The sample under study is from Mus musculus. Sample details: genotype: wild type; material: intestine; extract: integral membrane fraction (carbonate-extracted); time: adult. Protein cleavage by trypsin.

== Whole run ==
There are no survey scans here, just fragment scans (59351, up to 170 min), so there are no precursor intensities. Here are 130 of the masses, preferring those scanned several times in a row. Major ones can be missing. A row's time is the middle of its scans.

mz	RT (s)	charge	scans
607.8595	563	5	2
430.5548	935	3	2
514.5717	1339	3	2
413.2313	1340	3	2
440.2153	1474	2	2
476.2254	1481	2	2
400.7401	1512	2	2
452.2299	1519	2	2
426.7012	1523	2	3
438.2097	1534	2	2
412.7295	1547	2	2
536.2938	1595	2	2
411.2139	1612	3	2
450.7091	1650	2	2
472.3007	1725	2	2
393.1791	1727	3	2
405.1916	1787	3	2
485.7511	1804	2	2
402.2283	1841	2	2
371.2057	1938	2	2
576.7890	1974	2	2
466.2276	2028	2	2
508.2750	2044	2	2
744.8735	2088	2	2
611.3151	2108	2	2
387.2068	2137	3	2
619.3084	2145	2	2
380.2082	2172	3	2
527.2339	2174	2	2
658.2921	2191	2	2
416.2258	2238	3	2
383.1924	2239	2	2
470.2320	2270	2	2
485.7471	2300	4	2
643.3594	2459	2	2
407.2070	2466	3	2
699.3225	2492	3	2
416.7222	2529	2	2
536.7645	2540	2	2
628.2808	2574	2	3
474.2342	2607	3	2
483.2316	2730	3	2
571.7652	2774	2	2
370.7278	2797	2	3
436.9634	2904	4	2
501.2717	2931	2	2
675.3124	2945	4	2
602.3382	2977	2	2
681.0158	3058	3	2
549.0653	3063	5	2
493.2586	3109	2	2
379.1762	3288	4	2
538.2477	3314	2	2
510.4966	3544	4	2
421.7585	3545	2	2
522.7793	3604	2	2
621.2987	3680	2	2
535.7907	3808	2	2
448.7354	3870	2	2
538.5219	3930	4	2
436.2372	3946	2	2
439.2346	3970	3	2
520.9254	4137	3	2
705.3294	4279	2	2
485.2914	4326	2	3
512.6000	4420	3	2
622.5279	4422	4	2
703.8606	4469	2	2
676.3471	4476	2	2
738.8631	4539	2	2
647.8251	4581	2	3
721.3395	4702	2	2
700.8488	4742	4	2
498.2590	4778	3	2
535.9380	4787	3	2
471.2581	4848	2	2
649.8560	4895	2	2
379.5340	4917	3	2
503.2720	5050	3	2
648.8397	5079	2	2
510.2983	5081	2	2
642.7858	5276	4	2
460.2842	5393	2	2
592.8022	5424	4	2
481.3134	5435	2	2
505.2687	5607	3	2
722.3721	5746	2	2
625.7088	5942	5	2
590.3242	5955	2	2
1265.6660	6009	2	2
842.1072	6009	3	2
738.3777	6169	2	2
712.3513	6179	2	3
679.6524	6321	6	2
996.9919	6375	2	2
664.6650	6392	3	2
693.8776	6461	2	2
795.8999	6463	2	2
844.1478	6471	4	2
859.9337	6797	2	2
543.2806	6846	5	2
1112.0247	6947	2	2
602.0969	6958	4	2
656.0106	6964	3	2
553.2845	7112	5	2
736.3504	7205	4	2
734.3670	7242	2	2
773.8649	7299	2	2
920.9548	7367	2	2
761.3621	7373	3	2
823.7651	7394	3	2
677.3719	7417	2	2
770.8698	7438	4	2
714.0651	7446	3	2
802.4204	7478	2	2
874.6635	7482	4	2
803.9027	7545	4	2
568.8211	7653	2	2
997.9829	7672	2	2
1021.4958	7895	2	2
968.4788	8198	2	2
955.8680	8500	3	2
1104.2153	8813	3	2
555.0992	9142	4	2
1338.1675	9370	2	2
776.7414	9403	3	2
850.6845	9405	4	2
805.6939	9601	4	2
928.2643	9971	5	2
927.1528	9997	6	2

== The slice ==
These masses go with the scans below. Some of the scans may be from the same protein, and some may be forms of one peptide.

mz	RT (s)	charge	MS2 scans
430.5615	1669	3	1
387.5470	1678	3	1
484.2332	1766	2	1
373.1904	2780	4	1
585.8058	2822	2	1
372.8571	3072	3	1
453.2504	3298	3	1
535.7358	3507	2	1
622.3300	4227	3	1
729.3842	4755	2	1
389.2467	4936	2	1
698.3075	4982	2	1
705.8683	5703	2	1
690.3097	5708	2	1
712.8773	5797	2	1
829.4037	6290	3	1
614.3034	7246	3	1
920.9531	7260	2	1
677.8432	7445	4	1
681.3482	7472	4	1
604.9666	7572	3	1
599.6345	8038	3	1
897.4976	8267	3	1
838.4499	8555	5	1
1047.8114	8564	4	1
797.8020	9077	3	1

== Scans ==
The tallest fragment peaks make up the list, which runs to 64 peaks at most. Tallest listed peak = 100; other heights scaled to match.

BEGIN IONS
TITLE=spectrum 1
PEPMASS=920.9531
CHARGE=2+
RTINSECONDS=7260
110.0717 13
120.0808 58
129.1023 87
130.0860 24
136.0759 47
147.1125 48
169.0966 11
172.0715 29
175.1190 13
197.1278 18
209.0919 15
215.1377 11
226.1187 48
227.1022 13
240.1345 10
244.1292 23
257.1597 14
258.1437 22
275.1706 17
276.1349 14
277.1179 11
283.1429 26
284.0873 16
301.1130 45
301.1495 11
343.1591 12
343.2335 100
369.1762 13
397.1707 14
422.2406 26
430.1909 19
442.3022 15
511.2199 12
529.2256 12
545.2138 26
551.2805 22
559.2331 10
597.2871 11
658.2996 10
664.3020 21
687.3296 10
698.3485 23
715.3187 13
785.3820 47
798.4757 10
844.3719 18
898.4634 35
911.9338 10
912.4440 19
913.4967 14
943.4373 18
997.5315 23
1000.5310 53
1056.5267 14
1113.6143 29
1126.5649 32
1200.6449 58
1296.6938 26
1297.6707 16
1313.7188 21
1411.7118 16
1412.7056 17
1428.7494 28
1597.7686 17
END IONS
Fragment annotation: 120.0808 [imm F], 129.1023 [y1-H2O], 130.0860 [y1-NH3], 147.1125 [y1], 226.1187 [b2-H2O], 227.1022 [b2-NH3], 244.1292 [b2], 257.1597 [y2-H2O], 258.1437 [y2-NH3], 275.1706 [y2], 276.1349 [int(FQ)], 277.1179 [int(FE)], 283.1429 [b3-H2O], 301.1495 [b3], 422.2406 [y3], 430.1909 [b4], 511.2199 [int(SFEF)], 545.2138 [b5], 551.2805 [y4], 687.3296 [a7], 698.3485 [y5], 715.3187 [b7], 785.3820 [y6], 844.3719 [b8], 898.4634 [y7], 911.9338 [prec-H2O++], 912.4440 [prec-NH3++], 943.4373 [b9], 997.5315 [y8], 1056.5267 [b10], 1126.5649 [y9], 1296.6938 [y11], 1411.7118 [y12], 1412.7056 [y12 13C], 1597.7686 [y14]
Hits:
- DKGEDGLEVLSFEFQK (0.99)
From: Endoplasmic reticulum transmembrane helix translocase (Atp13a1, Q9EPE9)

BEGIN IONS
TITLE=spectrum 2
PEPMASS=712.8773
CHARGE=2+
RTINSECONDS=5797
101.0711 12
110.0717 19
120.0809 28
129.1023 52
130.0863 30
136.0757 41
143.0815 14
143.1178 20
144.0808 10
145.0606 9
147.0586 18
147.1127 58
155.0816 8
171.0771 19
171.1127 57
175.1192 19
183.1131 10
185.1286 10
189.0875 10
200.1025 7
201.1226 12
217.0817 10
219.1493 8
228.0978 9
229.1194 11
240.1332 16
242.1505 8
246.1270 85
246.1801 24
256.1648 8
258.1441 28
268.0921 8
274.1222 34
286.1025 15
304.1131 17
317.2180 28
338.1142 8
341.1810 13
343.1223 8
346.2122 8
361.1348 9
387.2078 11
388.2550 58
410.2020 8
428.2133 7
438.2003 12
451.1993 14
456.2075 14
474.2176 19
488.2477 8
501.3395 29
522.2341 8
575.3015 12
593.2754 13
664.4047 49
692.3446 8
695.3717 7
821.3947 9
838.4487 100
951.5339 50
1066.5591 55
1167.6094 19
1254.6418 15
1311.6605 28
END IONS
Fragment annotation: 129.1023 [y1-H2O], 130.0863 [y1-NH3], 136.0757 [imm Y], 143.0815 [int(AA)], 143.1178 [a2], 145.0606 [int(GS)], 147.1127 [y1], 171.0771 [int(ST-H2O)], 171.1127 [b2], 185.1286 [int(IA)], 189.0875 [int(ST)], 201.1226 [int(DL-CO)], 217.0817 [int(TD)], 229.1194 [int(DL)], 240.1332 [b3-H2O], 242.1505 [int(AAV)], 246.1801 [y2], 256.1648 [int(IAA)], 258.1441 [b3], 286.1025 [int(STD-H2O)], 304.1131 [int(STD)], 317.2180 [y3], 338.1142 [int(C[+71.0371]Y)], 341.1810 [b4-H2O], 361.1348 [int(GSTD)], 388.2550 [y4], 451.1993 [int(LC[+71.0371]Y)], 456.2075 [b5-H2O], 474.2176 [b5], 501.3395 [y5], 522.2341 [int(C[+71.0371]YIA)], 575.3015 [y10-H2O++], 664.4047 [y6], 838.4487 [y7], 951.5339 [y8], 1066.5591 [y9], 1167.6094 [y10], 1254.6418 [y11], 1311.6605 [y12]
Hits:
- LGSTDLC[+71.0371]YIAAVK (0.90)
From: Endoplasmic reticulum transmembrane helix translocase (Atp13a1, Q9EPE9)

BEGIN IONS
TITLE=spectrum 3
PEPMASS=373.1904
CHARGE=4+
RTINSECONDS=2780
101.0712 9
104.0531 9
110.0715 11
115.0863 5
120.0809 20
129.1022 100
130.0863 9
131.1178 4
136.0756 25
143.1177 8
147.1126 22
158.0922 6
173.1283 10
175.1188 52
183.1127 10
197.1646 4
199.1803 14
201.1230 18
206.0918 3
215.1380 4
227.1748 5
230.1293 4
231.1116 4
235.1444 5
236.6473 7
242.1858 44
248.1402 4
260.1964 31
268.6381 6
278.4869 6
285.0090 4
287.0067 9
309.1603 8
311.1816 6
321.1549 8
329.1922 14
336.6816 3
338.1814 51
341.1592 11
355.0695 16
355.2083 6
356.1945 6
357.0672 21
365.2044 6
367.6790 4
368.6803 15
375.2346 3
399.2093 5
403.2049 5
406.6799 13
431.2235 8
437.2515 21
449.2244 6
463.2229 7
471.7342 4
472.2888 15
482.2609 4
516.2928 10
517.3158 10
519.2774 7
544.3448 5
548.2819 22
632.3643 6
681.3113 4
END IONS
Fragment annotation: 101.0712 [imm Q], 104.0531 [imm M], 110.0715 [imm H], 136.0756 [imm Y], 158.0922 [y1-NH3], 175.1188 [y1], 321.1549 [y2-NH3], 338.1814 [y2], 341.1592 [b6++], 406.6799 [b7++], 437.2515 [y3], 463.2229 [b8++], 548.2819 [y4-NH3], 681.3113 [b6]
Hits:
- M[+15.9949]GNKPHMIQVYR (0.90)
- MGNKPHM[+15.9949]IQVYR (0.10)
These differ only in where the modification sits.
From: Endoplasmic reticulum transmembrane helix translocase (Atp13a1, Q9EPE9)

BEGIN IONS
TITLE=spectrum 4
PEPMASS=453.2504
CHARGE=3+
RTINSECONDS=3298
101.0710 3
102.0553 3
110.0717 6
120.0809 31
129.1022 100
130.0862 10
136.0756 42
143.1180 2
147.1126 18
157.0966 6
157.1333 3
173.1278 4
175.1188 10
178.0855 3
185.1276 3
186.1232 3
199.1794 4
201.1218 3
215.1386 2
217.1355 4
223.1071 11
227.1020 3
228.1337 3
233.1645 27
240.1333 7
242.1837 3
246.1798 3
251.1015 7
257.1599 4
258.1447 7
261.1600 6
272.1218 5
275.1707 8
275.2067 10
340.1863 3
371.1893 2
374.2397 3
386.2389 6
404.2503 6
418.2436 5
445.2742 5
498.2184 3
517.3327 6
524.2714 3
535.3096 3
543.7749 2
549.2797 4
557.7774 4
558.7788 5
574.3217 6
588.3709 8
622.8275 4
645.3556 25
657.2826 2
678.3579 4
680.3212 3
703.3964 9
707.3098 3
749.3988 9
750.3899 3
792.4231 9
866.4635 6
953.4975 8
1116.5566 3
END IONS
Fragment annotation: 102.0553 [imm E], 129.1022 [y1-H2O], 130.0862 [y1-NH3], 136.0756 [imm Y], 147.1126 [y1], 242.1837 [b2], 275.2067 [y2], 386.2389 [y3-H2O], 404.2503 [y3], 517.3327 [y4], 558.7788 [y9++], 588.3709 [y5], 622.8275 [y10++], 703.3964 [y6], 866.4635 [y7], 953.4975 [y8], 1116.5566 [y9]
Hits:
- IKYSYDALEKK (0.99)
From: Endoplasmic reticulum transmembrane helix translocase (Atp13a1, Q9EPE9)
Probable co-eluting peptide: LFAEAVQK (2+), giving 261.1600 [b2], 275.1707 [y2], 374.2397 [y3], 445.2742 [y4], 574.3217 [y5], 645.3556 [y6], 792.4231 [y7]

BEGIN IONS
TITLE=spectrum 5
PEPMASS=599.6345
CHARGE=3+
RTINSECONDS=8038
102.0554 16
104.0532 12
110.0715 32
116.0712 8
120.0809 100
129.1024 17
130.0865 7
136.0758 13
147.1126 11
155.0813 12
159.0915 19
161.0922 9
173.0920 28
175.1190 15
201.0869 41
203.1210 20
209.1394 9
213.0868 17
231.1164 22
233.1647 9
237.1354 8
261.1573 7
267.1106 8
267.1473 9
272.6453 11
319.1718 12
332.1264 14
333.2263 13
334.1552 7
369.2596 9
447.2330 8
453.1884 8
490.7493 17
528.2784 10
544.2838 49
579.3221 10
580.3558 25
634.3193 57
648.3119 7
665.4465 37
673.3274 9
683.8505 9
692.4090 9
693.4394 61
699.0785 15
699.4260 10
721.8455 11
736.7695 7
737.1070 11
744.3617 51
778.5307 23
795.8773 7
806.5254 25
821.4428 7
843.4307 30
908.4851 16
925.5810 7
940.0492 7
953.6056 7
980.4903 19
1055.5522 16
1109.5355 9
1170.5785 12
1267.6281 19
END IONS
Fragment annotation: 102.0554 [imm E], 104.0532 [imm M], 120.0809 [imm F], 173.0920 [a2], 175.1190 [y1], 201.0869 [b2], 332.1264 [b3], 528.2784 [y8++], 579.3221 [y4], 634.3193 [y10++], 683.8505 [y11++], 692.4090 [y5], 821.4428 [y6], 908.4851 [y7], 1055.5522 [y8], 1170.5785 [y9], 1267.6281 [y10]
Hits:
- AEMVVPDFSELFKER (0.99)
From: Endoplasmic reticulum transmembrane helix translocase (Atp13a1, Q9EPE9)
Probable co-eluting peptide: VLRPGGLLFFWEHVAEPQGSR (4+), giving 319.1718 [y3], 369.2596 [b3], 447.2330 [y4], 544.2838 [y5], 580.3558 [b6], 673.3274 [y6], 693.4394 [b7], 744.3617 [y7], 806.5254 [b8], 843.4307 [y8], 980.4903 [y9], 1109.5355 [y10]

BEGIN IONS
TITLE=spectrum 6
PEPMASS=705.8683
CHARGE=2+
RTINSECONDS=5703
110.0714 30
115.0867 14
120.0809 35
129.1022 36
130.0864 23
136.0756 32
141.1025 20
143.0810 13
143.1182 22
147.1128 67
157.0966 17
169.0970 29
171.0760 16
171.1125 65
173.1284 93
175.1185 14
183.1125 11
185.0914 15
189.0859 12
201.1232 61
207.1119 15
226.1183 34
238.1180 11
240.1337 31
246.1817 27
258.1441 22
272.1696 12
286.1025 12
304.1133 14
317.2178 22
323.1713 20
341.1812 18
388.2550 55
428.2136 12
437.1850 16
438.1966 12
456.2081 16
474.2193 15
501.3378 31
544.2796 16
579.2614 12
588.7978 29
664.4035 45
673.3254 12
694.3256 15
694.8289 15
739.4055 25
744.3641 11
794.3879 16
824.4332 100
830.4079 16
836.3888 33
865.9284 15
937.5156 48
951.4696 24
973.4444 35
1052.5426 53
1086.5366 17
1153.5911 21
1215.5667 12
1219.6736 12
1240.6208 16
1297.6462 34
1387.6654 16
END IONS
Relative to scan 2, the neutral mass is about 14.02 Da lighter. Recurring here: scan 2's b3, b5, y1, y2, y3, y4, y5 and y6. Moved by the same mass: scan 2's y7 to 824.4332, y8 to 937.5156, y9 to 1052.5426, y10 to 1153.5911, y11 to 1240.6208.
Fragment annotation: 115.0867 [int(AA-CO)], 129.1022 [y1-H2O], 130.0864 [y1-NH3], 136.0756 [imm Y], 143.0810 [int(AA)], 143.1182 [a2], 147.1128 [y1], 171.0760 [int(ST-H2O)], 171.1125 [b2], 189.0859 [int(ST)], 240.1337 [b3-H2O], 246.1817 [y2], 258.1441 [b3], 286.1025 [int(STD-H2O)], 304.1133 [int(STD)], 317.2178 [y3], 341.1812 [b4-H2O], 388.2550 [y4], 437.1850 [int(LC[+57.0215]Y)], 456.2081 [b5-H2O], 474.2193 [b5], 501.3378 [y5], 664.4035 [y6], 824.4332 [y7], 937.5156 [y8], 1052.5426 [y9], 1153.5911 [y10], 1240.6208 [y11], 1297.6462 [y12]
Hits:
- LGSTDLC[+57.0215]YIAAVK (0.99)
From: Endoplasmic reticulum transmembrane helix translocase (Atp13a1, Q9EPE9)
Probable co-eluting peptide: SLSPAATVTAELHYEQGSPR (3+), giving 175.1185 [y1], 201.1232 [b2], 272.1696 [y2], 544.2796 [y5], 673.3254 [y6], 836.3888 [y7], 973.4444 [y8], 1086.5366 [y9], 1215.5667 [y10], 1387.6654 [y12]

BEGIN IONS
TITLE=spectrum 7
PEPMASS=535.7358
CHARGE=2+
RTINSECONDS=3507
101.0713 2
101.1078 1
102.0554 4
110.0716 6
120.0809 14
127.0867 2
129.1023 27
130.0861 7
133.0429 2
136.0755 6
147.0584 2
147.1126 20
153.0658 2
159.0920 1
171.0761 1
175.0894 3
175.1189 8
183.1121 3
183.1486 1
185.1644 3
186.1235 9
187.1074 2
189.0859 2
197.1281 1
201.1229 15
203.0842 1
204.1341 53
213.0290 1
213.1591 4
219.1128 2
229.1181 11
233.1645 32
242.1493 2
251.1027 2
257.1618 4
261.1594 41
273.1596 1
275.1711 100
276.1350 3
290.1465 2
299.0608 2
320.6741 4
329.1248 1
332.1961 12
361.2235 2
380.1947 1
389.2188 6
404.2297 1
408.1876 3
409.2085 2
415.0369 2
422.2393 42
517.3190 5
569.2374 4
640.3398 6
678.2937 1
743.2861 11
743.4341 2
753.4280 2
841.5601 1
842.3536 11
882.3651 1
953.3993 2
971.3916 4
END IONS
Fragment annotation: 101.1078 [imm K], 102.0554 [imm E], 120.0809 [imm F], 129.1023 [y1-H2O], 130.0861 [y1-NH3], 133.0429 [imm C(cam)], 147.1126 [y1], 201.1229 [a2], 229.1181 [b2], 409.2085 [y3], 569.2374 [y4], 743.2861 [y5], 842.3536 [y6], 971.3916 [y7]
Hits:
- VEVC[+71.0371]C[+57.0215]FDK (0.90)
From: Endoplasmic reticulum transmembrane helix translocase (Atp13a1, Q9EPE9)

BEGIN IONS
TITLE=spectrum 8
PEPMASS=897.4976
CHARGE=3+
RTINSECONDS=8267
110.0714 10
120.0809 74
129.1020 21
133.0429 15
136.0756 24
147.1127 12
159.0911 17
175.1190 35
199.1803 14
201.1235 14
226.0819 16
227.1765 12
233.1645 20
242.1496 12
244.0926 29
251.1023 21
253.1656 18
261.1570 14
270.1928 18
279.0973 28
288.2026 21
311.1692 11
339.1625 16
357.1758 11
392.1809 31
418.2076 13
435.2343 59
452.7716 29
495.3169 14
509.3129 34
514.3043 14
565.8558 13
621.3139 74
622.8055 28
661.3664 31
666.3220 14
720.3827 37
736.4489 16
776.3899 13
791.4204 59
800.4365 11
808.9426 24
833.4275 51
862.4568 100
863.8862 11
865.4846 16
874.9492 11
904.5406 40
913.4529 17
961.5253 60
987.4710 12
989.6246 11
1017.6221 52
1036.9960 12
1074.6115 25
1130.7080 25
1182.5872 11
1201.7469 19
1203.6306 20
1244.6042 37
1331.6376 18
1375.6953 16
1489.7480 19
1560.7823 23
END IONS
Fragment annotation: 136.0756 [imm Y], 159.0911 [imm W], 175.1190 [y1], 199.1803 [int(LI-CO)], 227.1765 [int(LI)], 242.1496 [int(GLA)], 253.1656 [b2-NH3], 270.1928 [b2], 418.2076 [y3-NH3], 435.2343 [y3], 452.7716 [b10++], 509.3129 [b11++], 565.8558 [b12++], 621.3139 [y4], 720.3827 [y5], 736.4489 [b8], 791.4204 [y6], 800.4365 [b17-NH3++], 808.9426 [b17++], 862.4568 [y7], 865.4846 [b18++], 904.5406 [b10], 961.5253 [y8], 989.6246 [a11], 1017.6221 [b11], 1074.6115 [y9], 1130.7080 [b12], 1201.7469 [b13], 1375.6953 [y12], 1489.7480 [y13], 1560.7823 [y14]
Hits:
- LRPGLAAGPALIANGDELVAAVWPYR (0.99)
From: Endoplasmic reticulum transmembrane helix translocase (Atp13a1, Q9EPE9)

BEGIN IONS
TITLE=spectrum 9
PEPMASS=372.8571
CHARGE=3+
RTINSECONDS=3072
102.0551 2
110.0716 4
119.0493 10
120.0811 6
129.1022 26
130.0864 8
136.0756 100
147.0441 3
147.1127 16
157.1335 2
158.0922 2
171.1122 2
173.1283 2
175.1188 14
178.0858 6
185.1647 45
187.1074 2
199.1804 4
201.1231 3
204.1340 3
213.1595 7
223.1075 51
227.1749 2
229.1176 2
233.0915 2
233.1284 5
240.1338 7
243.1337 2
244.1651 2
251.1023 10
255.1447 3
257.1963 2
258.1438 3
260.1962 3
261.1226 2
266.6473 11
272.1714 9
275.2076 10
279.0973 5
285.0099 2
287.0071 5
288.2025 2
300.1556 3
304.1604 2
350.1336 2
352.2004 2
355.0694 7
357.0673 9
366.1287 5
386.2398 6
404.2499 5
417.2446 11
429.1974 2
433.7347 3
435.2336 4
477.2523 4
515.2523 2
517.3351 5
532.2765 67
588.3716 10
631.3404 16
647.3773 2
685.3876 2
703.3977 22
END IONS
Compared with scan 4, this peptide measures about 241.18 Da lighter. The peaks in common include that scan's y1, y2, y3, y4, y5 and y6.
Fragment annotation: 102.0551 [imm E], 129.1022 [y1-H2O], 130.0864 [y1-NH3], 136.0756 [imm Y], 147.1127 [y1], 223.1075 [a2], 233.0915 [b2-H2O], 240.1338 [int(EK-H2O)], 243.1337 [int(LE)], 251.1023 [b2], 257.1963 [y2-H2O], 258.1438 [int(EK)], 275.2076 [y2], 279.0973 [int(YD)], 300.1556 [int(DAL)], 350.1336 [int(YDA)], 352.2004 [y6++], 366.1287 [int(SYD)], 386.2398 [y3-H2O], 404.2499 [y3], 429.1974 [int(DALE)], 433.7347 [y7++], 477.2523 [y8++], 517.3351 [y4], 588.3716 [y5], 685.3876 [y6-H2O], 703.3977 [y6]
Hits:
- YSYDALEKK (0.99)
From: Endoplasmic reticulum transmembrane helix translocase (Atp13a1, Q9EPE9)

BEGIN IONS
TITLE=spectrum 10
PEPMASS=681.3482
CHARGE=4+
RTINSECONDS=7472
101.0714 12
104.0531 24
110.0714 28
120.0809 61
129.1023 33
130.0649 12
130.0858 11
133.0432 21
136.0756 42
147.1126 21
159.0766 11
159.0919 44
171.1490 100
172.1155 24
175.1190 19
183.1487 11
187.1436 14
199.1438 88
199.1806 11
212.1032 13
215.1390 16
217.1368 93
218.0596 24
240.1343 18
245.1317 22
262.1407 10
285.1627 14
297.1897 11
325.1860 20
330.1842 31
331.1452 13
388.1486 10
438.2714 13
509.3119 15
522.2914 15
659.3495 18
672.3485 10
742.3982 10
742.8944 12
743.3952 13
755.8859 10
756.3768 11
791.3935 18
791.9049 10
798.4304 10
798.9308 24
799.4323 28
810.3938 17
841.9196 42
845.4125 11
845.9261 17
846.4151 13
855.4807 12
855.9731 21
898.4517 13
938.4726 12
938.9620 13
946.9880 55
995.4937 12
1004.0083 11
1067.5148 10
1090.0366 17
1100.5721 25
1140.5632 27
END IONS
Fragment annotation: 101.0714 [imm Q], 104.0531 [imm M], 110.0714 [imm H], 120.0809 [imm F], 129.1023 [y1-H2O], 130.0858 [y1-NH3], 147.1126 [y1], 159.0766 [int(TG)], 171.1490 [a2], 187.1436 [int(IT-CO)], 199.1438 [b2], 212.1032 [int(NP)], 215.1390 [int(IT)], 217.1368 [int(MI-CO)], 245.1317 [int(MI)], 262.1407 [y2], 325.1860 [int(NPL)], 330.1842 [b3], 388.1486 [int(TGDN)], 522.2914 [y4], 659.3495 [y5], 791.3935 [y13++], 841.9196 [y14++], 938.4726 [y16-NH3++], 946.9880 [y16++], 995.4937 [y17-NH3++], 1004.0083 [y17++], 1090.0366 [y19++], 1100.5721 [y9], 1140.5632 [y20++]
Hits:
- VVMITGDNPLTAC[+71.0371]HVAQELHFIDK (0.65)
From: Endoplasmic reticulum transmembrane helix translocase (Atp13a1, Q9EPE9), if the peptide is right

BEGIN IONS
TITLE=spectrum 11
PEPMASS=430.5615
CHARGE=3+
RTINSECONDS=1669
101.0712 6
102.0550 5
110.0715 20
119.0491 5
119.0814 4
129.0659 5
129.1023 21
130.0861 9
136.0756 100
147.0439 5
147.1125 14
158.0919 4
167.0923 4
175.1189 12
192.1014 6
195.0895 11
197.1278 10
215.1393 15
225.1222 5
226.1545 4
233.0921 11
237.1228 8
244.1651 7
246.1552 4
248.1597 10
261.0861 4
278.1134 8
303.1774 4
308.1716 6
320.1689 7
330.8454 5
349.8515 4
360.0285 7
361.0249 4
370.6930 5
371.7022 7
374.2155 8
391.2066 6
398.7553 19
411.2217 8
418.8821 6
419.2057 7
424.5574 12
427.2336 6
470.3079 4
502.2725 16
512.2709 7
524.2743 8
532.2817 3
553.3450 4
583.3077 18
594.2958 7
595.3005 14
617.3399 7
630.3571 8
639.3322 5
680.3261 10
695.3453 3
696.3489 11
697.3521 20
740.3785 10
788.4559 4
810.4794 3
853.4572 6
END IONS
Fragment annotation: 101.0712 [imm Q], 102.0550 [a1], 110.0715 [imm H], 158.0919 [y1-NH3], 175.1189 [y1], 215.1393 [a2], 225.1222 [b2-H2O], 246.1552 [y2], 308.1716 [int(LGH)], 320.1689 [y5++], 330.8454 [y8+++], 349.8515 [y9+++], 370.6930 [y6++], 374.2155 [y3], 419.2057 [b4-H2O], 424.5574 [prec-H2O+++], 427.2336 [y7++], 502.2725 [y4], 524.2743 [y9++], 532.2817 [b5-H2O], 639.3322 [y5], 740.3785 [y6], 853.4572 [y7]
Hits:
- ELGHLTHQQAR (0.99)
From: Endoplasmic reticulum transmembrane helix translocase (Atp13a1, Q9EPE9)

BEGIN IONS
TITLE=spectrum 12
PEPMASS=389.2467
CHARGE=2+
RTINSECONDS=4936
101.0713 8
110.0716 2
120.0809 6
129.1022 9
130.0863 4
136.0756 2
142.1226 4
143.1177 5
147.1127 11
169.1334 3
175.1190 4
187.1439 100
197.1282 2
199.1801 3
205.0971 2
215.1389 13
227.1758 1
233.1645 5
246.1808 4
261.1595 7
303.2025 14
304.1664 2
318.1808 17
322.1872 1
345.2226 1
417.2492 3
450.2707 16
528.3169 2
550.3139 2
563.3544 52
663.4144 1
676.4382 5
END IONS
Fragment annotation: 120.0809 [imm F], 129.1022 [y1-H2O], 130.0863 [y1-NH3], 147.1127 [y1], 187.1439 [a2], 197.1282 [b2-H2O], 199.1801 [int(IL-CO)], 205.0971 [int(FG)], 215.1389 [b2], 227.1758 [int(IL)], 233.1645 [int(LF-CO)], 246.1808 [y2], 261.1595 [int(LF)], 303.2025 [y3], 304.1664 [int(FGV)], 318.1808 [int(LFG)], 417.2492 [int(LFGV)], 450.2707 [y4], 563.3544 [y5], 676.4382 [y6]
Hits:
- TILFGVK (0.99)
From: Endoplasmic reticulum transmembrane helix translocase (Atp13a1, Q9EPE9)

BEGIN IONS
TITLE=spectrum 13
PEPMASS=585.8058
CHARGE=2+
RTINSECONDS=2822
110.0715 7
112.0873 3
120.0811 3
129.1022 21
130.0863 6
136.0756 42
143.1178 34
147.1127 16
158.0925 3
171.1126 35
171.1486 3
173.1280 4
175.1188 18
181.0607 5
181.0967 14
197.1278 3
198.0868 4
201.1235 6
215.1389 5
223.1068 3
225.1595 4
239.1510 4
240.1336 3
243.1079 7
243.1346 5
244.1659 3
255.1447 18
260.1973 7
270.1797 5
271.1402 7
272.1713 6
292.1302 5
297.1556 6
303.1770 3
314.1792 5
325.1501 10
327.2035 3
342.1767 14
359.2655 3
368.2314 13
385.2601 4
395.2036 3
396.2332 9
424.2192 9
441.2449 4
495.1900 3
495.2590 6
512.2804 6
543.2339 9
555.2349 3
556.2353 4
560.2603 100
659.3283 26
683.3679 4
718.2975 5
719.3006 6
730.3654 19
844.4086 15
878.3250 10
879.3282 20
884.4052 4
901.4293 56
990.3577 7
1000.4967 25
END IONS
Fragment annotation: 112.0873 [imm R-NH3], 143.1178 [a2], 158.0925 [y1-NH3], 171.1126 [b2], 175.1188 [y1], 197.1278 [int(VP)], 243.1079 [int(GNA)], 270.1797 [b3], 271.1402 [int(VGN)], 303.1770 [y3], 327.2035 [b4], 342.1767 [int(VGNA)], 424.2192 [b5-NH3], 441.2449 [b5], 495.2590 [b6-NH3], 512.2804 [b6], 543.2339 [y5-NH3], 560.2603 [y5], 659.3283 [y6], 730.3654 [y7], 844.4086 [y8], 884.4052 [y9-NH3], 901.4293 [y9], 1000.4967 [y10]
Hits:
- AVVGNAVPC[+57.0215]GAR (0.99)
From: Endoplasmic reticulum transmembrane helix translocase (Atp13a1, Q9EPE9)

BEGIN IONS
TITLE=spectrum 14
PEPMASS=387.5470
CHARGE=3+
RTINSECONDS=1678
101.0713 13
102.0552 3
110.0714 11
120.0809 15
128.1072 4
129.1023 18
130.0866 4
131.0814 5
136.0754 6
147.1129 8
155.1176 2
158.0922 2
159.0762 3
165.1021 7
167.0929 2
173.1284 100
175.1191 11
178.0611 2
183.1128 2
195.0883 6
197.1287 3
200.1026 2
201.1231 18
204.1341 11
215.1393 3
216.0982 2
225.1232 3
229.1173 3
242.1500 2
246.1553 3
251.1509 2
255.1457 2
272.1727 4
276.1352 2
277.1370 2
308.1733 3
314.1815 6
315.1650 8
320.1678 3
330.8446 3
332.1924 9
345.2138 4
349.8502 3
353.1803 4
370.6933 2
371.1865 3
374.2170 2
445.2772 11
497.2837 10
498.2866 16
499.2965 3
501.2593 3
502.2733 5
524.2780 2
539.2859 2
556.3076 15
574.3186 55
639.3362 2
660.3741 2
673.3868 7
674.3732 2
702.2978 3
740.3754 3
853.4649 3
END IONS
Compared with scan 11, this peptide measures about 129.04 Da lighter. Recurring here: that scan's y5, y5++, y6, y6++, y7, y8+++, y9++ and y9+++.
Fragment annotation: 101.0713 [imm Q], 110.0714 [imm H], 158.0922 [y1-NH3], 175.1191 [y1], 246.1553 [y2], 308.1733 [b3], 320.1678 [y5++], 330.8446 [y8+++], 349.8502 [y9+++], 370.6933 [y6++], 374.2170 [y3], 502.2733 [y4], 524.2780 [y9++], 639.3362 [y5], 740.3754 [y6], 853.4649 [y7]
Hits:
- LGHLTHQQAR (0.90)
From: Endoplasmic reticulum transmembrane helix translocase (Atp13a1, Q9EPE9)

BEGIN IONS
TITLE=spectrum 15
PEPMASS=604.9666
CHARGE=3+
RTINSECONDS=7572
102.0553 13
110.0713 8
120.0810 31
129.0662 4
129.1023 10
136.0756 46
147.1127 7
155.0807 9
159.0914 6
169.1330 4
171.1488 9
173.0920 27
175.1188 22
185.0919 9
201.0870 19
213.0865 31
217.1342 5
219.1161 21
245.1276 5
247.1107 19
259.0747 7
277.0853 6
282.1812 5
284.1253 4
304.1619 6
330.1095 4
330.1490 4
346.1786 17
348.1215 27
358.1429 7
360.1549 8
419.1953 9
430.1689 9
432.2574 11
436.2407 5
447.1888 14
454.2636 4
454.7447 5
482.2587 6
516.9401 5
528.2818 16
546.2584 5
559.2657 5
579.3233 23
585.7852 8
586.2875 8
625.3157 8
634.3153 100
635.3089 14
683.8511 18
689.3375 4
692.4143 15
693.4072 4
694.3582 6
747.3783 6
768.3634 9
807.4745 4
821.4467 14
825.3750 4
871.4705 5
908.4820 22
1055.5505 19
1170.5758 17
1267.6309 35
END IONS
Compared with scan 5, this peptide measures about 16.00 Da heavier. The peaks in common include that scan's y6, y7, y8, y8++, y9, y10, y10++ and y11++. Shifted by that mass: scan 5's b3 to 348.1215.
Fragment annotation: 102.0553 [imm E], 120.0810 [imm F], 173.0920 [a2], 175.1188 [y1], 185.0919 [int(PD-CO)], 201.0870 [b2], 213.0865 [int(PD)], 219.1161 [int(M[+15.9949]V-CO)], 247.1107 [int(M[+15.9949]V)], 259.0747 [int(EM[+15.9949]-H2O)], 277.0853 [int(EM[+15.9949])], 284.1253 [b3-CH4SO], 304.1619 [y2], 330.1095 [b3-H2O], 346.1786 [int(M[+15.9949]VV)], 348.1215 [b3], 360.1549 [int(PDF)], 419.1953 [a4], 432.2574 [y3], 447.1888 [b4], 454.7447 [y7++], 482.2587 [b5-CH4SO], 528.2818 [y8++], 546.2584 [b5], 579.3233 [y4], 585.7852 [y9++], 586.2875 [y9++ 13C], 625.3157 [y10-H2O++], 634.3153 [y10++], 683.8511 [y11++], 692.4143 [y5], 821.4467 [y6], 908.4820 [y7], 1055.5505 [y8], 1170.5758 [y9], 1267.6309 [y10]
Hits:
- AEM[+15.9949]VVPDFSELFKER (0.99)
From: Endoplasmic reticulum transmembrane helix translocase (Atp13a1, Q9EPE9)

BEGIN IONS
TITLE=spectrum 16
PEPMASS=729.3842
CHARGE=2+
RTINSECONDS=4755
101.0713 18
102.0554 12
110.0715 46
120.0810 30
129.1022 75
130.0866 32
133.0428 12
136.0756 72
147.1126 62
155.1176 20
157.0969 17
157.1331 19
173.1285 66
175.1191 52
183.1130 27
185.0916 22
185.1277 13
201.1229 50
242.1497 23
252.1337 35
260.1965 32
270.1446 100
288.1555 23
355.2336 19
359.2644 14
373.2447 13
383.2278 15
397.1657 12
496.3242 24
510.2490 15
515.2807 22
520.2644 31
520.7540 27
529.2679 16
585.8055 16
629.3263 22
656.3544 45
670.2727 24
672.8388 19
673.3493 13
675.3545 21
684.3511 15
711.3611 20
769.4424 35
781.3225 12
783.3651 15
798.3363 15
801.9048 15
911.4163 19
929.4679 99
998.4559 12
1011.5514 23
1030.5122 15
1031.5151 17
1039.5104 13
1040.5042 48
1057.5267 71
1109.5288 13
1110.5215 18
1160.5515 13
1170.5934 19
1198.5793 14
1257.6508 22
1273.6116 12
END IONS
Fragment annotation: 101.0713 [imm Q], 110.0715 [imm H], 129.1022 [y1-H2O], 130.0866 [y1-NH3], 133.0428 [imm C(cam)], 147.1126 [y1], 173.1285 [a2], 183.1130 [b2-H2O], 201.1229 [b2], 242.1497 [int(IQ)], 260.1965 [y2], 270.1446 [b3-H2O], 288.1555 [b3], 359.2644 [y3], 383.2278 [b4-H2O], 397.1657 [int(C[+57.0215]HV)], 496.3242 [y4], 510.2490 [int(IC[+57.0215]HV)], 520.7540 [y8-NH3++], 529.2679 [y8++], 585.8055 [y9++], 629.3263 [y10++], 656.3544 [y5], 672.8388 [y11++], 769.4424 [y6], 929.4679 [y7], 1040.5042 [y8-NH3], 1057.5267 [y8], 1198.5793 [b10], 1257.6508 [y10]
Hits:
- LSSIQC[+57.0215]IC[+57.0215]HVIK (0.99)
From: Endoplasmic reticulum transmembrane helix translocase (Atp13a1, Q9EPE9)

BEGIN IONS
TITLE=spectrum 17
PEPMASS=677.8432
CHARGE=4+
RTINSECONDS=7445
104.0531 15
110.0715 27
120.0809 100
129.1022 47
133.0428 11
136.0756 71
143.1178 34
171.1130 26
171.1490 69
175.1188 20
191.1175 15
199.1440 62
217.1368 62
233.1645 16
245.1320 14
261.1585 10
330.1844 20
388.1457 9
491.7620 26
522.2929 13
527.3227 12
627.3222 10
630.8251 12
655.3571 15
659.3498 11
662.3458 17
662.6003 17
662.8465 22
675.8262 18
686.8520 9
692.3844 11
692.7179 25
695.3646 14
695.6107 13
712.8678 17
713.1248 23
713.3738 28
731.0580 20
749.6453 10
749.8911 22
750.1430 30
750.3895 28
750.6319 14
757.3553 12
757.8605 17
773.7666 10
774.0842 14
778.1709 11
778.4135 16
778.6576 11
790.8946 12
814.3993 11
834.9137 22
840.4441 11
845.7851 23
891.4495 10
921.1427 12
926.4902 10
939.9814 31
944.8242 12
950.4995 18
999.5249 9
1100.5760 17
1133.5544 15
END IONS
Fragment annotation: 104.0531 [imm M], 110.0715 [imm H], 120.0809 [imm F], 129.1022 [y1-H2O], 133.0428 [imm C(cam)], 171.1490 [a2], 199.1440 [b2], 330.1844 [b3], 388.1457 [int(TGDN)], 522.2929 [y4], 659.3498 [y5], 834.9137 [y14++], 891.4495 [y15++], 939.9814 [y16++], 1100.5760 [y9], 1133.5544 [y20++]
Hits:
- VVMITGDNPLTAC[+57.0215]HVAQELHFIDK (0.90)
From: Endoplasmic reticulum transmembrane helix translocase (Atp13a1, Q9EPE9)

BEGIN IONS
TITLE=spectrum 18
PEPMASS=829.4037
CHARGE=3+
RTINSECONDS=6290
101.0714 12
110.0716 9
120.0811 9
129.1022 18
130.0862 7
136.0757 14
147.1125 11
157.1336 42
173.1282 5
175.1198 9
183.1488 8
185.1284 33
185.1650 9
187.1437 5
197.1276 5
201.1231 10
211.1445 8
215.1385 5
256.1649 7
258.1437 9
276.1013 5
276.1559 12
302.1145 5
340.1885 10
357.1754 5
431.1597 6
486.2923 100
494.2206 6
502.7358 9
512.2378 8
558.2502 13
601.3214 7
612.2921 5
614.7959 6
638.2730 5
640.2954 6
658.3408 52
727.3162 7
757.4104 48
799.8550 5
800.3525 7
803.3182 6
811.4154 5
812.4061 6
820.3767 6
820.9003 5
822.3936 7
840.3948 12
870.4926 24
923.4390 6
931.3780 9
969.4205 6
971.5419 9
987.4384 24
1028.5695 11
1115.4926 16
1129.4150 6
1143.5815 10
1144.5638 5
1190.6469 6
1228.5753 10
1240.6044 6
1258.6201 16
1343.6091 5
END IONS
Fragment annotation: 101.0714 [imm Q], 110.0716 [imm H], 129.1022 [y1-H2O], 130.0862 [y1-NH3], 147.1125 [y1], 157.1336 [a2], 173.1282 [int(SL-CO)], 183.1488 [int(PL-CO)], 185.1284 [b2], 187.1437 [int(TL-CO)], 197.1276 [int(TL-H2O)], 201.1231 [int(SL)], 211.1445 [int(PL)], 215.1385 [int(TL)], 256.1649 [b3], 258.1437 [y2-H2O], 276.1013 [int(M[+15.9949]Q)], 276.1559 [y2], 340.1885 [int(PLE)], 357.1754 [int(QLD)], 486.2923 [y4], 494.2206 [b9++], 558.2502 [b10++], 601.3214 [y5], 612.2921 [a6], 614.7959 [b11++], 640.2954 [b6], 658.3408 [y6], 727.3162 [b7], 757.4104 [y7], 799.8550 [b15-H2O++], 800.3525 [b15-NH3++], 812.4061 [a8], 822.3936 [b8-H2O], 840.3948 [b8], 870.4926 [y8], 923.4390 [b9-CH4SO], 969.4205 [b9-H2O], 971.5419 [y9], 987.4384 [b9], 1028.5695 [y10], 1115.4926 [b10], 1143.5815 [y11], 1228.5753 [b11], 1240.6044 [y12-H2O], 1258.6201 [y12], 1343.6091 [b12]
Hits:
- ALASC[+57.0215]HSLM[+15.9949]QLDDGTLVGDPLEK (0.99)
From: Endoplasmic reticulum transmembrane helix translocase (Atp13a1, Q9EPE9)

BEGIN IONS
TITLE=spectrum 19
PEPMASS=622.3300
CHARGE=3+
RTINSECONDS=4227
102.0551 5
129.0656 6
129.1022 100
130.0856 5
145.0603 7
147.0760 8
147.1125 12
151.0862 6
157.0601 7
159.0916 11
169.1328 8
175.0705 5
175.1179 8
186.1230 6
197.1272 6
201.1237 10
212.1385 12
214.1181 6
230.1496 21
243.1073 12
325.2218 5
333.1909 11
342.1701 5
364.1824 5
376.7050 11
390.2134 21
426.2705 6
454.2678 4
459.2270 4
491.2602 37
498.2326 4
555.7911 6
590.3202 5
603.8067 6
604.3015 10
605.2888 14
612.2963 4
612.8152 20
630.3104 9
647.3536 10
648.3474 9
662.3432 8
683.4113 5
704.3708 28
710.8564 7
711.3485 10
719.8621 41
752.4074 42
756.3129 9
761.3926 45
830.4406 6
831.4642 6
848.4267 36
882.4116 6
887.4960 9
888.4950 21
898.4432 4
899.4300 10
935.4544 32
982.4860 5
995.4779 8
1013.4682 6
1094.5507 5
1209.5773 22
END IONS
Fragment annotation: 102.0551 [imm E], 145.0603 [a2], 175.1179 [y1], 364.1824 [b7++], 376.7050 [y6++], 612.2963 [b6-H2O], 630.3104 [b6], 752.4074 [y6], 982.4860 [b10-H2O]
Hits:
- DGKEVTPVSSIPIETHR (0.55)
From: Endoplasmic reticulum transmembrane helix translocase (Atp13a1, Q9EPE9), if the peptide is right
Probable co-eluting peptide: KTPVKEPNSENVDISSGGGVTGWK (4+), giving 147.1125 [y1], 230.1496 [b2], 333.1909 [y2], 390.2134 [y3], 426.2705 [b4], 491.2602 [y4], 647.3536 [y6], 683.4113 [b6], 704.3708 [y7], 761.3926 [y8], 848.4267 [y9], 935.4544 [y10]

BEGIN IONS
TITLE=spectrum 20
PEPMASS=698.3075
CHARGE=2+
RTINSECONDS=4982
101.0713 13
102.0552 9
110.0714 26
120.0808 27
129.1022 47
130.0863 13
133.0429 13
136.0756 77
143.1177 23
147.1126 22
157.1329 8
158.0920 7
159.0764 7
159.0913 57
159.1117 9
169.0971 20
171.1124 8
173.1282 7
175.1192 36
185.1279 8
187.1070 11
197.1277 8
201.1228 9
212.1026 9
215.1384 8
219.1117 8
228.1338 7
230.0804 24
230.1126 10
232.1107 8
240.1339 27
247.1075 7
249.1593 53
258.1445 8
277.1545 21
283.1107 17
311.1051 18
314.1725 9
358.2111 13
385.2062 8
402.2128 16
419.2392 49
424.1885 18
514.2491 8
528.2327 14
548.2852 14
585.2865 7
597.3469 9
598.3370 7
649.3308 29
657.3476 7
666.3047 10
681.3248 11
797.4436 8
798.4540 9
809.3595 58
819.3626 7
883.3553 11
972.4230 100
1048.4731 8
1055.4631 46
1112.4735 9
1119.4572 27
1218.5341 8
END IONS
Fragment annotation: 102.0552 [imm E], 120.0808 [imm F], 133.0429 [imm C(cam)], 136.0756 [imm Y], 158.0920 [y1-NH3], 175.1192 [y1], 249.1593 [a2], 277.1545 [b2], 283.1107 [int(YM[+15.9949]-CO)], 311.1051 [int(YM[+15.9949])], 402.2128 [y3-NH3], 419.2392 [y3], 424.1885 [b3], 548.2852 [y4], 649.3308 [y5], 666.3047 [prec-CH4SO++], 809.3595 [y6], 972.4230 [y7], 1055.4631 [y8-CH4SO], 1119.4572 [y8]
Hits:
- LYM[+15.9949]YC[+57.0215]TEPFR (0.99)
From: Endoplasmic reticulum transmembrane helix translocase (Atp13a1, Q9EPE9)

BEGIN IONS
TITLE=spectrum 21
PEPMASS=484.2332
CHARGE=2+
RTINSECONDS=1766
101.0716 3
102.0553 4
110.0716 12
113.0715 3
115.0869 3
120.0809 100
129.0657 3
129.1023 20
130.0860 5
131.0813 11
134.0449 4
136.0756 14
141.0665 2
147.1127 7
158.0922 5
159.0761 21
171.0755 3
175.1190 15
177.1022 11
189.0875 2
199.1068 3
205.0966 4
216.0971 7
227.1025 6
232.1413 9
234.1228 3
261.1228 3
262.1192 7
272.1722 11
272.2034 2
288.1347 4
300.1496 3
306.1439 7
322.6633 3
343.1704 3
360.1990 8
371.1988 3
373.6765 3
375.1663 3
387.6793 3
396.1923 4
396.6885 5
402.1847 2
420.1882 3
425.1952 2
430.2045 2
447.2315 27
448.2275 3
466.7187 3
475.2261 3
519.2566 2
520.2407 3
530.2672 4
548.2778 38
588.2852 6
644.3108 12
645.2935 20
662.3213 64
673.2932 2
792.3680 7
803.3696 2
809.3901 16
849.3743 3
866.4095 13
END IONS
Fragment annotation: 101.0716 [imm Q], 120.0809 [imm F], 131.0813 [a2], 141.0665 [b2-H2O], 158.0922 [y1-NH3], 159.0761 [b2], 171.0755 [int(TS-H2O)], 175.1190 [y1], 177.1022 [int(GF-CO)], 189.0875 [int(TS)], 205.0966 [int(GF)], 216.0971 [int(NT)], 232.1413 [y2], 234.1228 [int(FN-CO)], 262.1192 [int(FN)], 288.1347 [b3-H2O], 306.1439 [b3], 343.1704 [y3-NH3], 360.1990 [y3], 396.1923 [y7-H2O++], 396.6885 [y7-NH3++], 420.1882 [b4], 425.1952 [y8-NH3++], 430.2045 [y4-NH3], 447.2315 [y4], 475.2261 [prec-H2O++], 530.2672 [y5-H2O], 548.2778 [y5], 644.3108 [y6-H2O], 645.2935 [y6-NH3], 662.3213 [y6], 792.3680 [y7-NH3], 809.3901 [y7], 866.4095 [y8]
Hits:
- TGFNTSQGR (0.99)
From: Endoplasmic reticulum transmembrane helix translocase (Atp13a1, Q9EPE9)

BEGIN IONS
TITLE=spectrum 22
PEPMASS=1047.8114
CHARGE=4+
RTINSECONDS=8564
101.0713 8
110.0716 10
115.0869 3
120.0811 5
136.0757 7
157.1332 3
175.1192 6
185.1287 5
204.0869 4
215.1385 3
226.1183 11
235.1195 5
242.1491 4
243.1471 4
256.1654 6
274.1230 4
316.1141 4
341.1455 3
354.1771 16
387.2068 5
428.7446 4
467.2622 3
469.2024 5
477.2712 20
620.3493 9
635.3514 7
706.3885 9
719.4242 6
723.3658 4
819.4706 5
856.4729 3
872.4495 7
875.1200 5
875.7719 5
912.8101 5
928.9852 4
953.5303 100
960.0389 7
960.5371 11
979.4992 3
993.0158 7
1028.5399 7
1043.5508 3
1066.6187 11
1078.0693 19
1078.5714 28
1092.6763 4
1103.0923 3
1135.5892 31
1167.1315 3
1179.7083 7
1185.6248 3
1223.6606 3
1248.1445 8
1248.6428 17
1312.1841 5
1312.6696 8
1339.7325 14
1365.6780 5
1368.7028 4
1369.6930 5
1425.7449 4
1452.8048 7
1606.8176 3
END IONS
Fragment annotation: 101.0713 [imm Q], 110.0716 [imm H], 120.0811 [imm F], 157.1332 [a2], 175.1192 [y1], 185.1287 [b2], 215.1385 [int(LT)], 226.1183 [int(PQ)], 235.1195 [int(PH)], 242.1491 [int(LQ)], 256.1654 [b3], 274.1230 [int(LC[+57.0215])], 341.1455 [int(DPQ)], 354.1771 [int(PQQ)], 387.2068 [int(LC[+57.0215]L)], 428.7446 [y7++], 467.2622 [int(PQQL)], 469.2024 [int(DPQQ)], 477.2712 [y8++], 620.3493 [y5], 635.3514 [b6], 706.3885 [b7], 719.4242 [y6], 819.4706 [b8], 856.4729 [y7], 872.4495 [b17++], 875.1200 [b25+++], 912.8101 [b26+++], 928.9852 [b18++], 953.5303 [y8], 960.0389 [y16++], 960.5371 [y16++ 13C], 979.4992 [b9], 993.0158 [b19++], 1028.5399 [b20++], 1043.5508 [prec-NH3++++], 1066.6187 [y9], 1078.0693 [b21++], 1078.5714 [b21++ 13C], 1135.5892 [b22++], 1179.7083 [y10], 1248.1445 [b24++], 1248.6428 [b24++ 13C], 1312.1841 [b25++], 1339.7325 [y11], 1365.6780 [b13], 1368.7028 [b26++], 1452.8048 [y12], 1606.8176 [b16]
Hits:
- ALALEHALC[+57.0215]LTGDGLAHLQAVDPQQLLC[+57.0215]LIPHVQVFAR (0.99)
From: Endoplasmic reticulum transmembrane helix translocase (Atp13a1, Q9EPE9)

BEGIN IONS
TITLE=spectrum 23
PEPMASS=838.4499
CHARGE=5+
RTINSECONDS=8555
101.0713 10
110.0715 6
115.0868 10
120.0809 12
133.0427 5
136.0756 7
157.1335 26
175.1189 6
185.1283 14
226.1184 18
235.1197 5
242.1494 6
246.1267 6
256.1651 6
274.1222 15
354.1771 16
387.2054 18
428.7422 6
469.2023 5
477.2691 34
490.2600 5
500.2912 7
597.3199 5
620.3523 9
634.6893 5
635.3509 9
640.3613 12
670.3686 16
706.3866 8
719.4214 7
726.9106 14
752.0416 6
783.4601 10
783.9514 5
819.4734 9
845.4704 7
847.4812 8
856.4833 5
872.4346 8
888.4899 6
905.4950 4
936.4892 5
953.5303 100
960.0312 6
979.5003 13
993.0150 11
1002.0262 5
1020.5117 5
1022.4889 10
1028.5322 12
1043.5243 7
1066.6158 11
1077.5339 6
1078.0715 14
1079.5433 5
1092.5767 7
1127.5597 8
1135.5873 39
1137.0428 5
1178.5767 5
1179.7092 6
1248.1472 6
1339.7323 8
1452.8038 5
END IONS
Same neutral mass as scan 22, at another charge and at about the same time. Shared peaks include scan 22's y7++, y8, y8++, y9, y10, y11, y12 and y16++.
Fragment annotation: 101.0713 [imm Q], 110.0715 [imm H], 120.0809 [imm F], 133.0427 [imm C(cam)], 157.1335 [a2], 175.1189 [y1], 185.1283 [b2], 226.1184 [int(PQ)], 235.1197 [int(PH)], 242.1494 [int(LQ)], 246.1267 [int(LC[+57.0215]-CO)], 256.1651 [b3], 274.1222 [int(LC[+57.0215])], 354.1771 [int(PQQ)], 387.2054 [int(LC[+57.0215]L)], 428.7422 [y7++], 469.2023 [int(DPQQ)], 477.2691 [y8++], 490.2600 [b9++], 500.2912 [int(LLC[+57.0215]L)], 597.3199 [b11++], 620.3523 [y5], 635.3509 [b6], 640.3613 [y16+++], 670.3686 [y11++], 706.3866 [b7], 719.4214 [y6], 726.9106 [y12++], 783.4601 [y13++], 819.4734 [b8], 847.4812 [y14++], 856.4833 [y7], 953.5303 [y8], 960.0312 [y16++], 979.5003 [b9], 993.0150 [b19++], 1028.5322 [b20++], 1066.6158 [y9], 1078.0715 [b21++], 1092.5767 [b10], 1135.5873 [b22++], 1179.7092 [y10], 1248.1472 [b24++], 1339.7323 [y11], 1452.8038 [y12]
Hits:
- ALALEHALC[+57.0215]LTGDGLAHLQAVDPQQLLC[+57.0215]LIPHVQVFAR (0.99)
From: Endoplasmic reticulum transmembrane helix translocase (Atp13a1, Q9EPE9)

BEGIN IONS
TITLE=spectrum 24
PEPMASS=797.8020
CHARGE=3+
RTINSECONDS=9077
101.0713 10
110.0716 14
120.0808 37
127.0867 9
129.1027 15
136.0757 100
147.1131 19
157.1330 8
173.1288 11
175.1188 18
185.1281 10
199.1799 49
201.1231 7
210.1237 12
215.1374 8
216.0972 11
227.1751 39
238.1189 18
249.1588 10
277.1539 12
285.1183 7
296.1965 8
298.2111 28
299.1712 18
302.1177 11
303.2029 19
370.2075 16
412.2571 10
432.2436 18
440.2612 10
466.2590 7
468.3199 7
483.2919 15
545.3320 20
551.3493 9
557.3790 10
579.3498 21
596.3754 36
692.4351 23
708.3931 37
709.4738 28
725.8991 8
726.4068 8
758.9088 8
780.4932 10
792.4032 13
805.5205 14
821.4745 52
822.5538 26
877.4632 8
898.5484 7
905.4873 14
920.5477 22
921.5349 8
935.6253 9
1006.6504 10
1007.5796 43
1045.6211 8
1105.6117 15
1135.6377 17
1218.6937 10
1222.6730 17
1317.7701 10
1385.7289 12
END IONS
Fragment annotation: 101.0713 [imm Q], 129.1027 [y1-H2O], 136.0757 [imm Y], 147.1131 [y1], 157.1330 [int(LA-CO)], 185.1281 [int(LA)], 199.1799 [a2], 216.0972 [int(SQ)], 227.1751 [b2], 249.1588 [int(LY-CO)], 277.1539 [int(LY)], 298.2111 [b3], 299.1712 [int(ALN)], 303.2029 [y3], 370.2075 [int(ALNA)], 412.2571 [int(LALN)], 432.2436 [y4], 545.3320 [y5], 579.3498 [b6-NH3], 596.3754 [b6], 692.4351 [b7-NH3], 708.3931 [y6], 709.4738 [b7], 805.5205 [b8-NH3], 821.4745 [y7], 822.5538 [b8], 920.5477 [y8], 935.6253 [b9], 1006.6504 [b10], 1007.5796 [y9], 1135.6377 [y10], 1222.6730 [y11], 1385.7289 [y12]
Hits:
- ILALNALILAYSQSVLYLEGVK (0.99)
From: Endoplasmic reticulum transmembrane helix translocase (Atp13a1, Q9EPE9)

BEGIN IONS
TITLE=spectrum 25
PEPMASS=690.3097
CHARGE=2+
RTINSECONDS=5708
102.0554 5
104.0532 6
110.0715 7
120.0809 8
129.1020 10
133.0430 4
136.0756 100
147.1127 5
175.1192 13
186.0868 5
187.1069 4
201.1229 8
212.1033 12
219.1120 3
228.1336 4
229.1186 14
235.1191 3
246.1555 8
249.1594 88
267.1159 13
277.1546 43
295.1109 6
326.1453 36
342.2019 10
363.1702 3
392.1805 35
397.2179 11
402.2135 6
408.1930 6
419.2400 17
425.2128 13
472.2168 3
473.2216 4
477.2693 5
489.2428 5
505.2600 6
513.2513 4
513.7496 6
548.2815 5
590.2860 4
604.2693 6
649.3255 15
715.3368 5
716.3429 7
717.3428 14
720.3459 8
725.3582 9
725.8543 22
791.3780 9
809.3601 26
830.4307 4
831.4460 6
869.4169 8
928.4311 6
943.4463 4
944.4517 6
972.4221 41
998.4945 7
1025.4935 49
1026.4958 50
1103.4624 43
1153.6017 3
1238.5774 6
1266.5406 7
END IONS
Relative to scan 20, this peptide measures about 16.00 Da lighter. The peaks in common include scan 20's b2, y1, y3, y4, y5, y6 and y7. Moved by the same mass: that scan's b3 to 408.1930, y8 to 1103.4624.
Fragment annotation: 102.0554 [imm E], 104.0532 [imm M], 120.0809 [imm F], 133.0430 [imm C(cam)], 136.0756 [imm Y], 175.1192 [y1], 249.1594 [a2], 267.1159 [int(YM-CO)], 277.1546 [b2], 295.1109 [int(YM)], 402.2135 [y3-NH3], 408.1930 [b3], 419.2400 [y3], 548.2815 [y4], 649.3255 [y5], 809.3601 [y6], 972.4221 [y7], 1103.4624 [y8]
Hits:
- LYMYC[+57.0215]TEPFR (0.99)
From: Endoplasmic reticulum transmembrane helix translocase (Atp13a1, Q9EPE9)
Probable co-eluting peptide: RAEDGSVIDYELIDQDAR (3+), giving 246.1555 [y2], 472.2168 [b4], 489.2428 [y4], 604.2693 [y5], 715.3368 [b7], 830.4307 [y7], 943.4463 [b9]

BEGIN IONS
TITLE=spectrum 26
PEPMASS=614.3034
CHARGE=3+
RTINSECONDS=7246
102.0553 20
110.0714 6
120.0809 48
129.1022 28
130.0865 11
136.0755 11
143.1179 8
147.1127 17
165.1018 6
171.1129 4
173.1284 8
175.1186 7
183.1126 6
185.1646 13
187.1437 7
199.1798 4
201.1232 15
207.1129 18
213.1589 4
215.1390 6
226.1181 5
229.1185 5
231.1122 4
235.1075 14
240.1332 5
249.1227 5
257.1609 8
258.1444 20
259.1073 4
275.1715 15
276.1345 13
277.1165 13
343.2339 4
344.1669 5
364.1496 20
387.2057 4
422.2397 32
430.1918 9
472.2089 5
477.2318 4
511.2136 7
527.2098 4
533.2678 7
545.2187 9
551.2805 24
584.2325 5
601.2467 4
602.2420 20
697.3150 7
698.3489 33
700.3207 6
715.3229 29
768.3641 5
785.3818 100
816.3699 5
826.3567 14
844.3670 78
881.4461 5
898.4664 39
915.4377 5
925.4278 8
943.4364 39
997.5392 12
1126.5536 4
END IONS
The same neutral mass as scan 1, at another charge and at about the same time. Shared peaks include that scan's y1, y2, y3, y4, y5, y6, y7 and y8.
Fragment annotation: 102.0553 [imm E], 120.0809 [imm F], 129.1022 [y1-H2O], 130.0865 [y1-NH3], 143.1179 [int(GL-CO)], 147.1127 [y1], 171.1129 [int(GL)], 173.1284 [int(LS-CO)], 183.1126 [int(LS-H2O)], 185.1646 [int(VL-CO)], 201.1232 [int(LS)], 207.1129 [int(SF-CO)], 213.1589 [int(VL)], 226.1181 [b2-H2O], 229.1185 [int(EV)], 235.1075 [int(SF)], 249.1227 [int(FE-CO)], 257.1609 [y2-H2O], 258.1444 [y2-NH3], 259.1073 [int(FE-H2O)], 275.1715 [y2], 276.1345 [int(FQ)], 277.1165 [int(FE)], 364.1496 [int(SFE)], 422.2397 [y3], 430.1918 [b4], 477.2318 [int(LSFE)], 527.2098 [b5-H2O], 533.2678 [y4-H2O], 545.2187 [b5], 551.2805 [y4], 584.2325 [b6-H2O], 602.2420 [b6], 697.3150 [b7-H2O], 698.3489 [y5], 715.3229 [b7], 768.3641 [y6-NH3], 785.3818 [y6], 816.3699 [a8], 826.3567 [b8-H2O], 844.3670 [b8], 881.4461 [y7-NH3], 898.4664 [y7], 915.4377 [a9], 925.4278 [b9-H2O], 943.4364 [b9], 997.5392 [y8]
Hits:
- DKGEDGLEVLSFEFQK (0.99)
From: Endoplasmic reticulum transmembrane helix translocase (Atp13a1, Q9EPE9)

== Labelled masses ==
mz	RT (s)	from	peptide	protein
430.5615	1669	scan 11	ELGHLTHQQAR	Atp13a1
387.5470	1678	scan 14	LGHLTHQQAR	Atp13a1
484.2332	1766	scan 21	TGFNTSQGR	Atp13a1
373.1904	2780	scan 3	M[+15.9949]GNKPHMIQVYR (site uncertain)	Atp13a1
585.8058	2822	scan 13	AVVGNAVPC[+57.0215]GAR	Atp13a1
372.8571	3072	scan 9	YSYDALEKK	Atp13a1
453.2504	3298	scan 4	IKYSYDALEKK	Atp13a1
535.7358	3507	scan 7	VEVC[+71.0371]C[+57.0215]FDK	Atp13a1
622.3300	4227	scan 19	DGKEVTPVSSIPIETHR (uncertain)	Atp13a1, if the peptide is right
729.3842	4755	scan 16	LSSIQC[+57.0215]IC[+57.0215]HVIK	Atp13a1
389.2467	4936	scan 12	TILFGVK	Atp13a1
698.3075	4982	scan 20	LYM[+15.9949]YC[+57.0215]TEPFR	Atp13a1
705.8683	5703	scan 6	LGSTDLC[+57.0215]YIAAVK	Atp13a1
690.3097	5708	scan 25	LYMYC[+57.0215]TEPFR	Atp13a1
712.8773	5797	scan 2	LGSTDLC[+71.0371]YIAAVK	Atp13a1
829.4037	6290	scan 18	ALASC[+57.0215]HSLM[+15.9949]QLDDGTLVGDPLEK	Atp13a1
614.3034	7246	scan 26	DKGEDGLEVLSFEFQK	Atp13a1
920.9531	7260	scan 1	DKGEDGLEVLSFEFQK	Atp13a1
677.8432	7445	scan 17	VVMITGDNPLTAC[+57.0215]HVAQELHFIDK	Atp13a1
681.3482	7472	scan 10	VVMITGDNPLTAC[+71.0371]HVAQELHFIDK (uncertain)	Atp13a1, if the peptide is right
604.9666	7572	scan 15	AEM[+15.9949]VVPDFSELFKER	Atp13a1
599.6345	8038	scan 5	AEMVVPDFSELFKER	Atp13a1
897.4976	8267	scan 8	LRPGLAAGPALIANGDELVAAVWPYR	Atp13a1
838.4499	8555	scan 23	ALALEHALC[+57.0215]LTGDGLAHLQAVDPQQLLC[+57.0215]LIPHVQVFAR	Atp13a1
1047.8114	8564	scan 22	ALALEHALC[+57.0215]LTGDGLAHLQAVDPQQLLC[+57.0215]LIPHVQVFAR	Atp13a1
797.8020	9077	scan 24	ILALNALILAYSQSVLYLEGVK	Atp13a1

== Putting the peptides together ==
- Scans 1, 2, 3, 4, 5, 6, 7, 8, 9, 11, 12, 13, 14, 15, 16, 17, 18, 20, 21, 22, 23, 24, 25 and 26: 19 peptides of Endoplasmic reticulum transmembrane helix translocase (Atp13a1, Q9EPE9). These scans cover residues 2-13, 29-54, 158-184, 224-238, 291-302, 414-422, 426-432, 508-517, 524-531, 567-589, 639-651, 689-699, 740-763, 799-836, 960-971 and 986-1007 of its 1200 residues. Scans 10 and 19 may belong here too.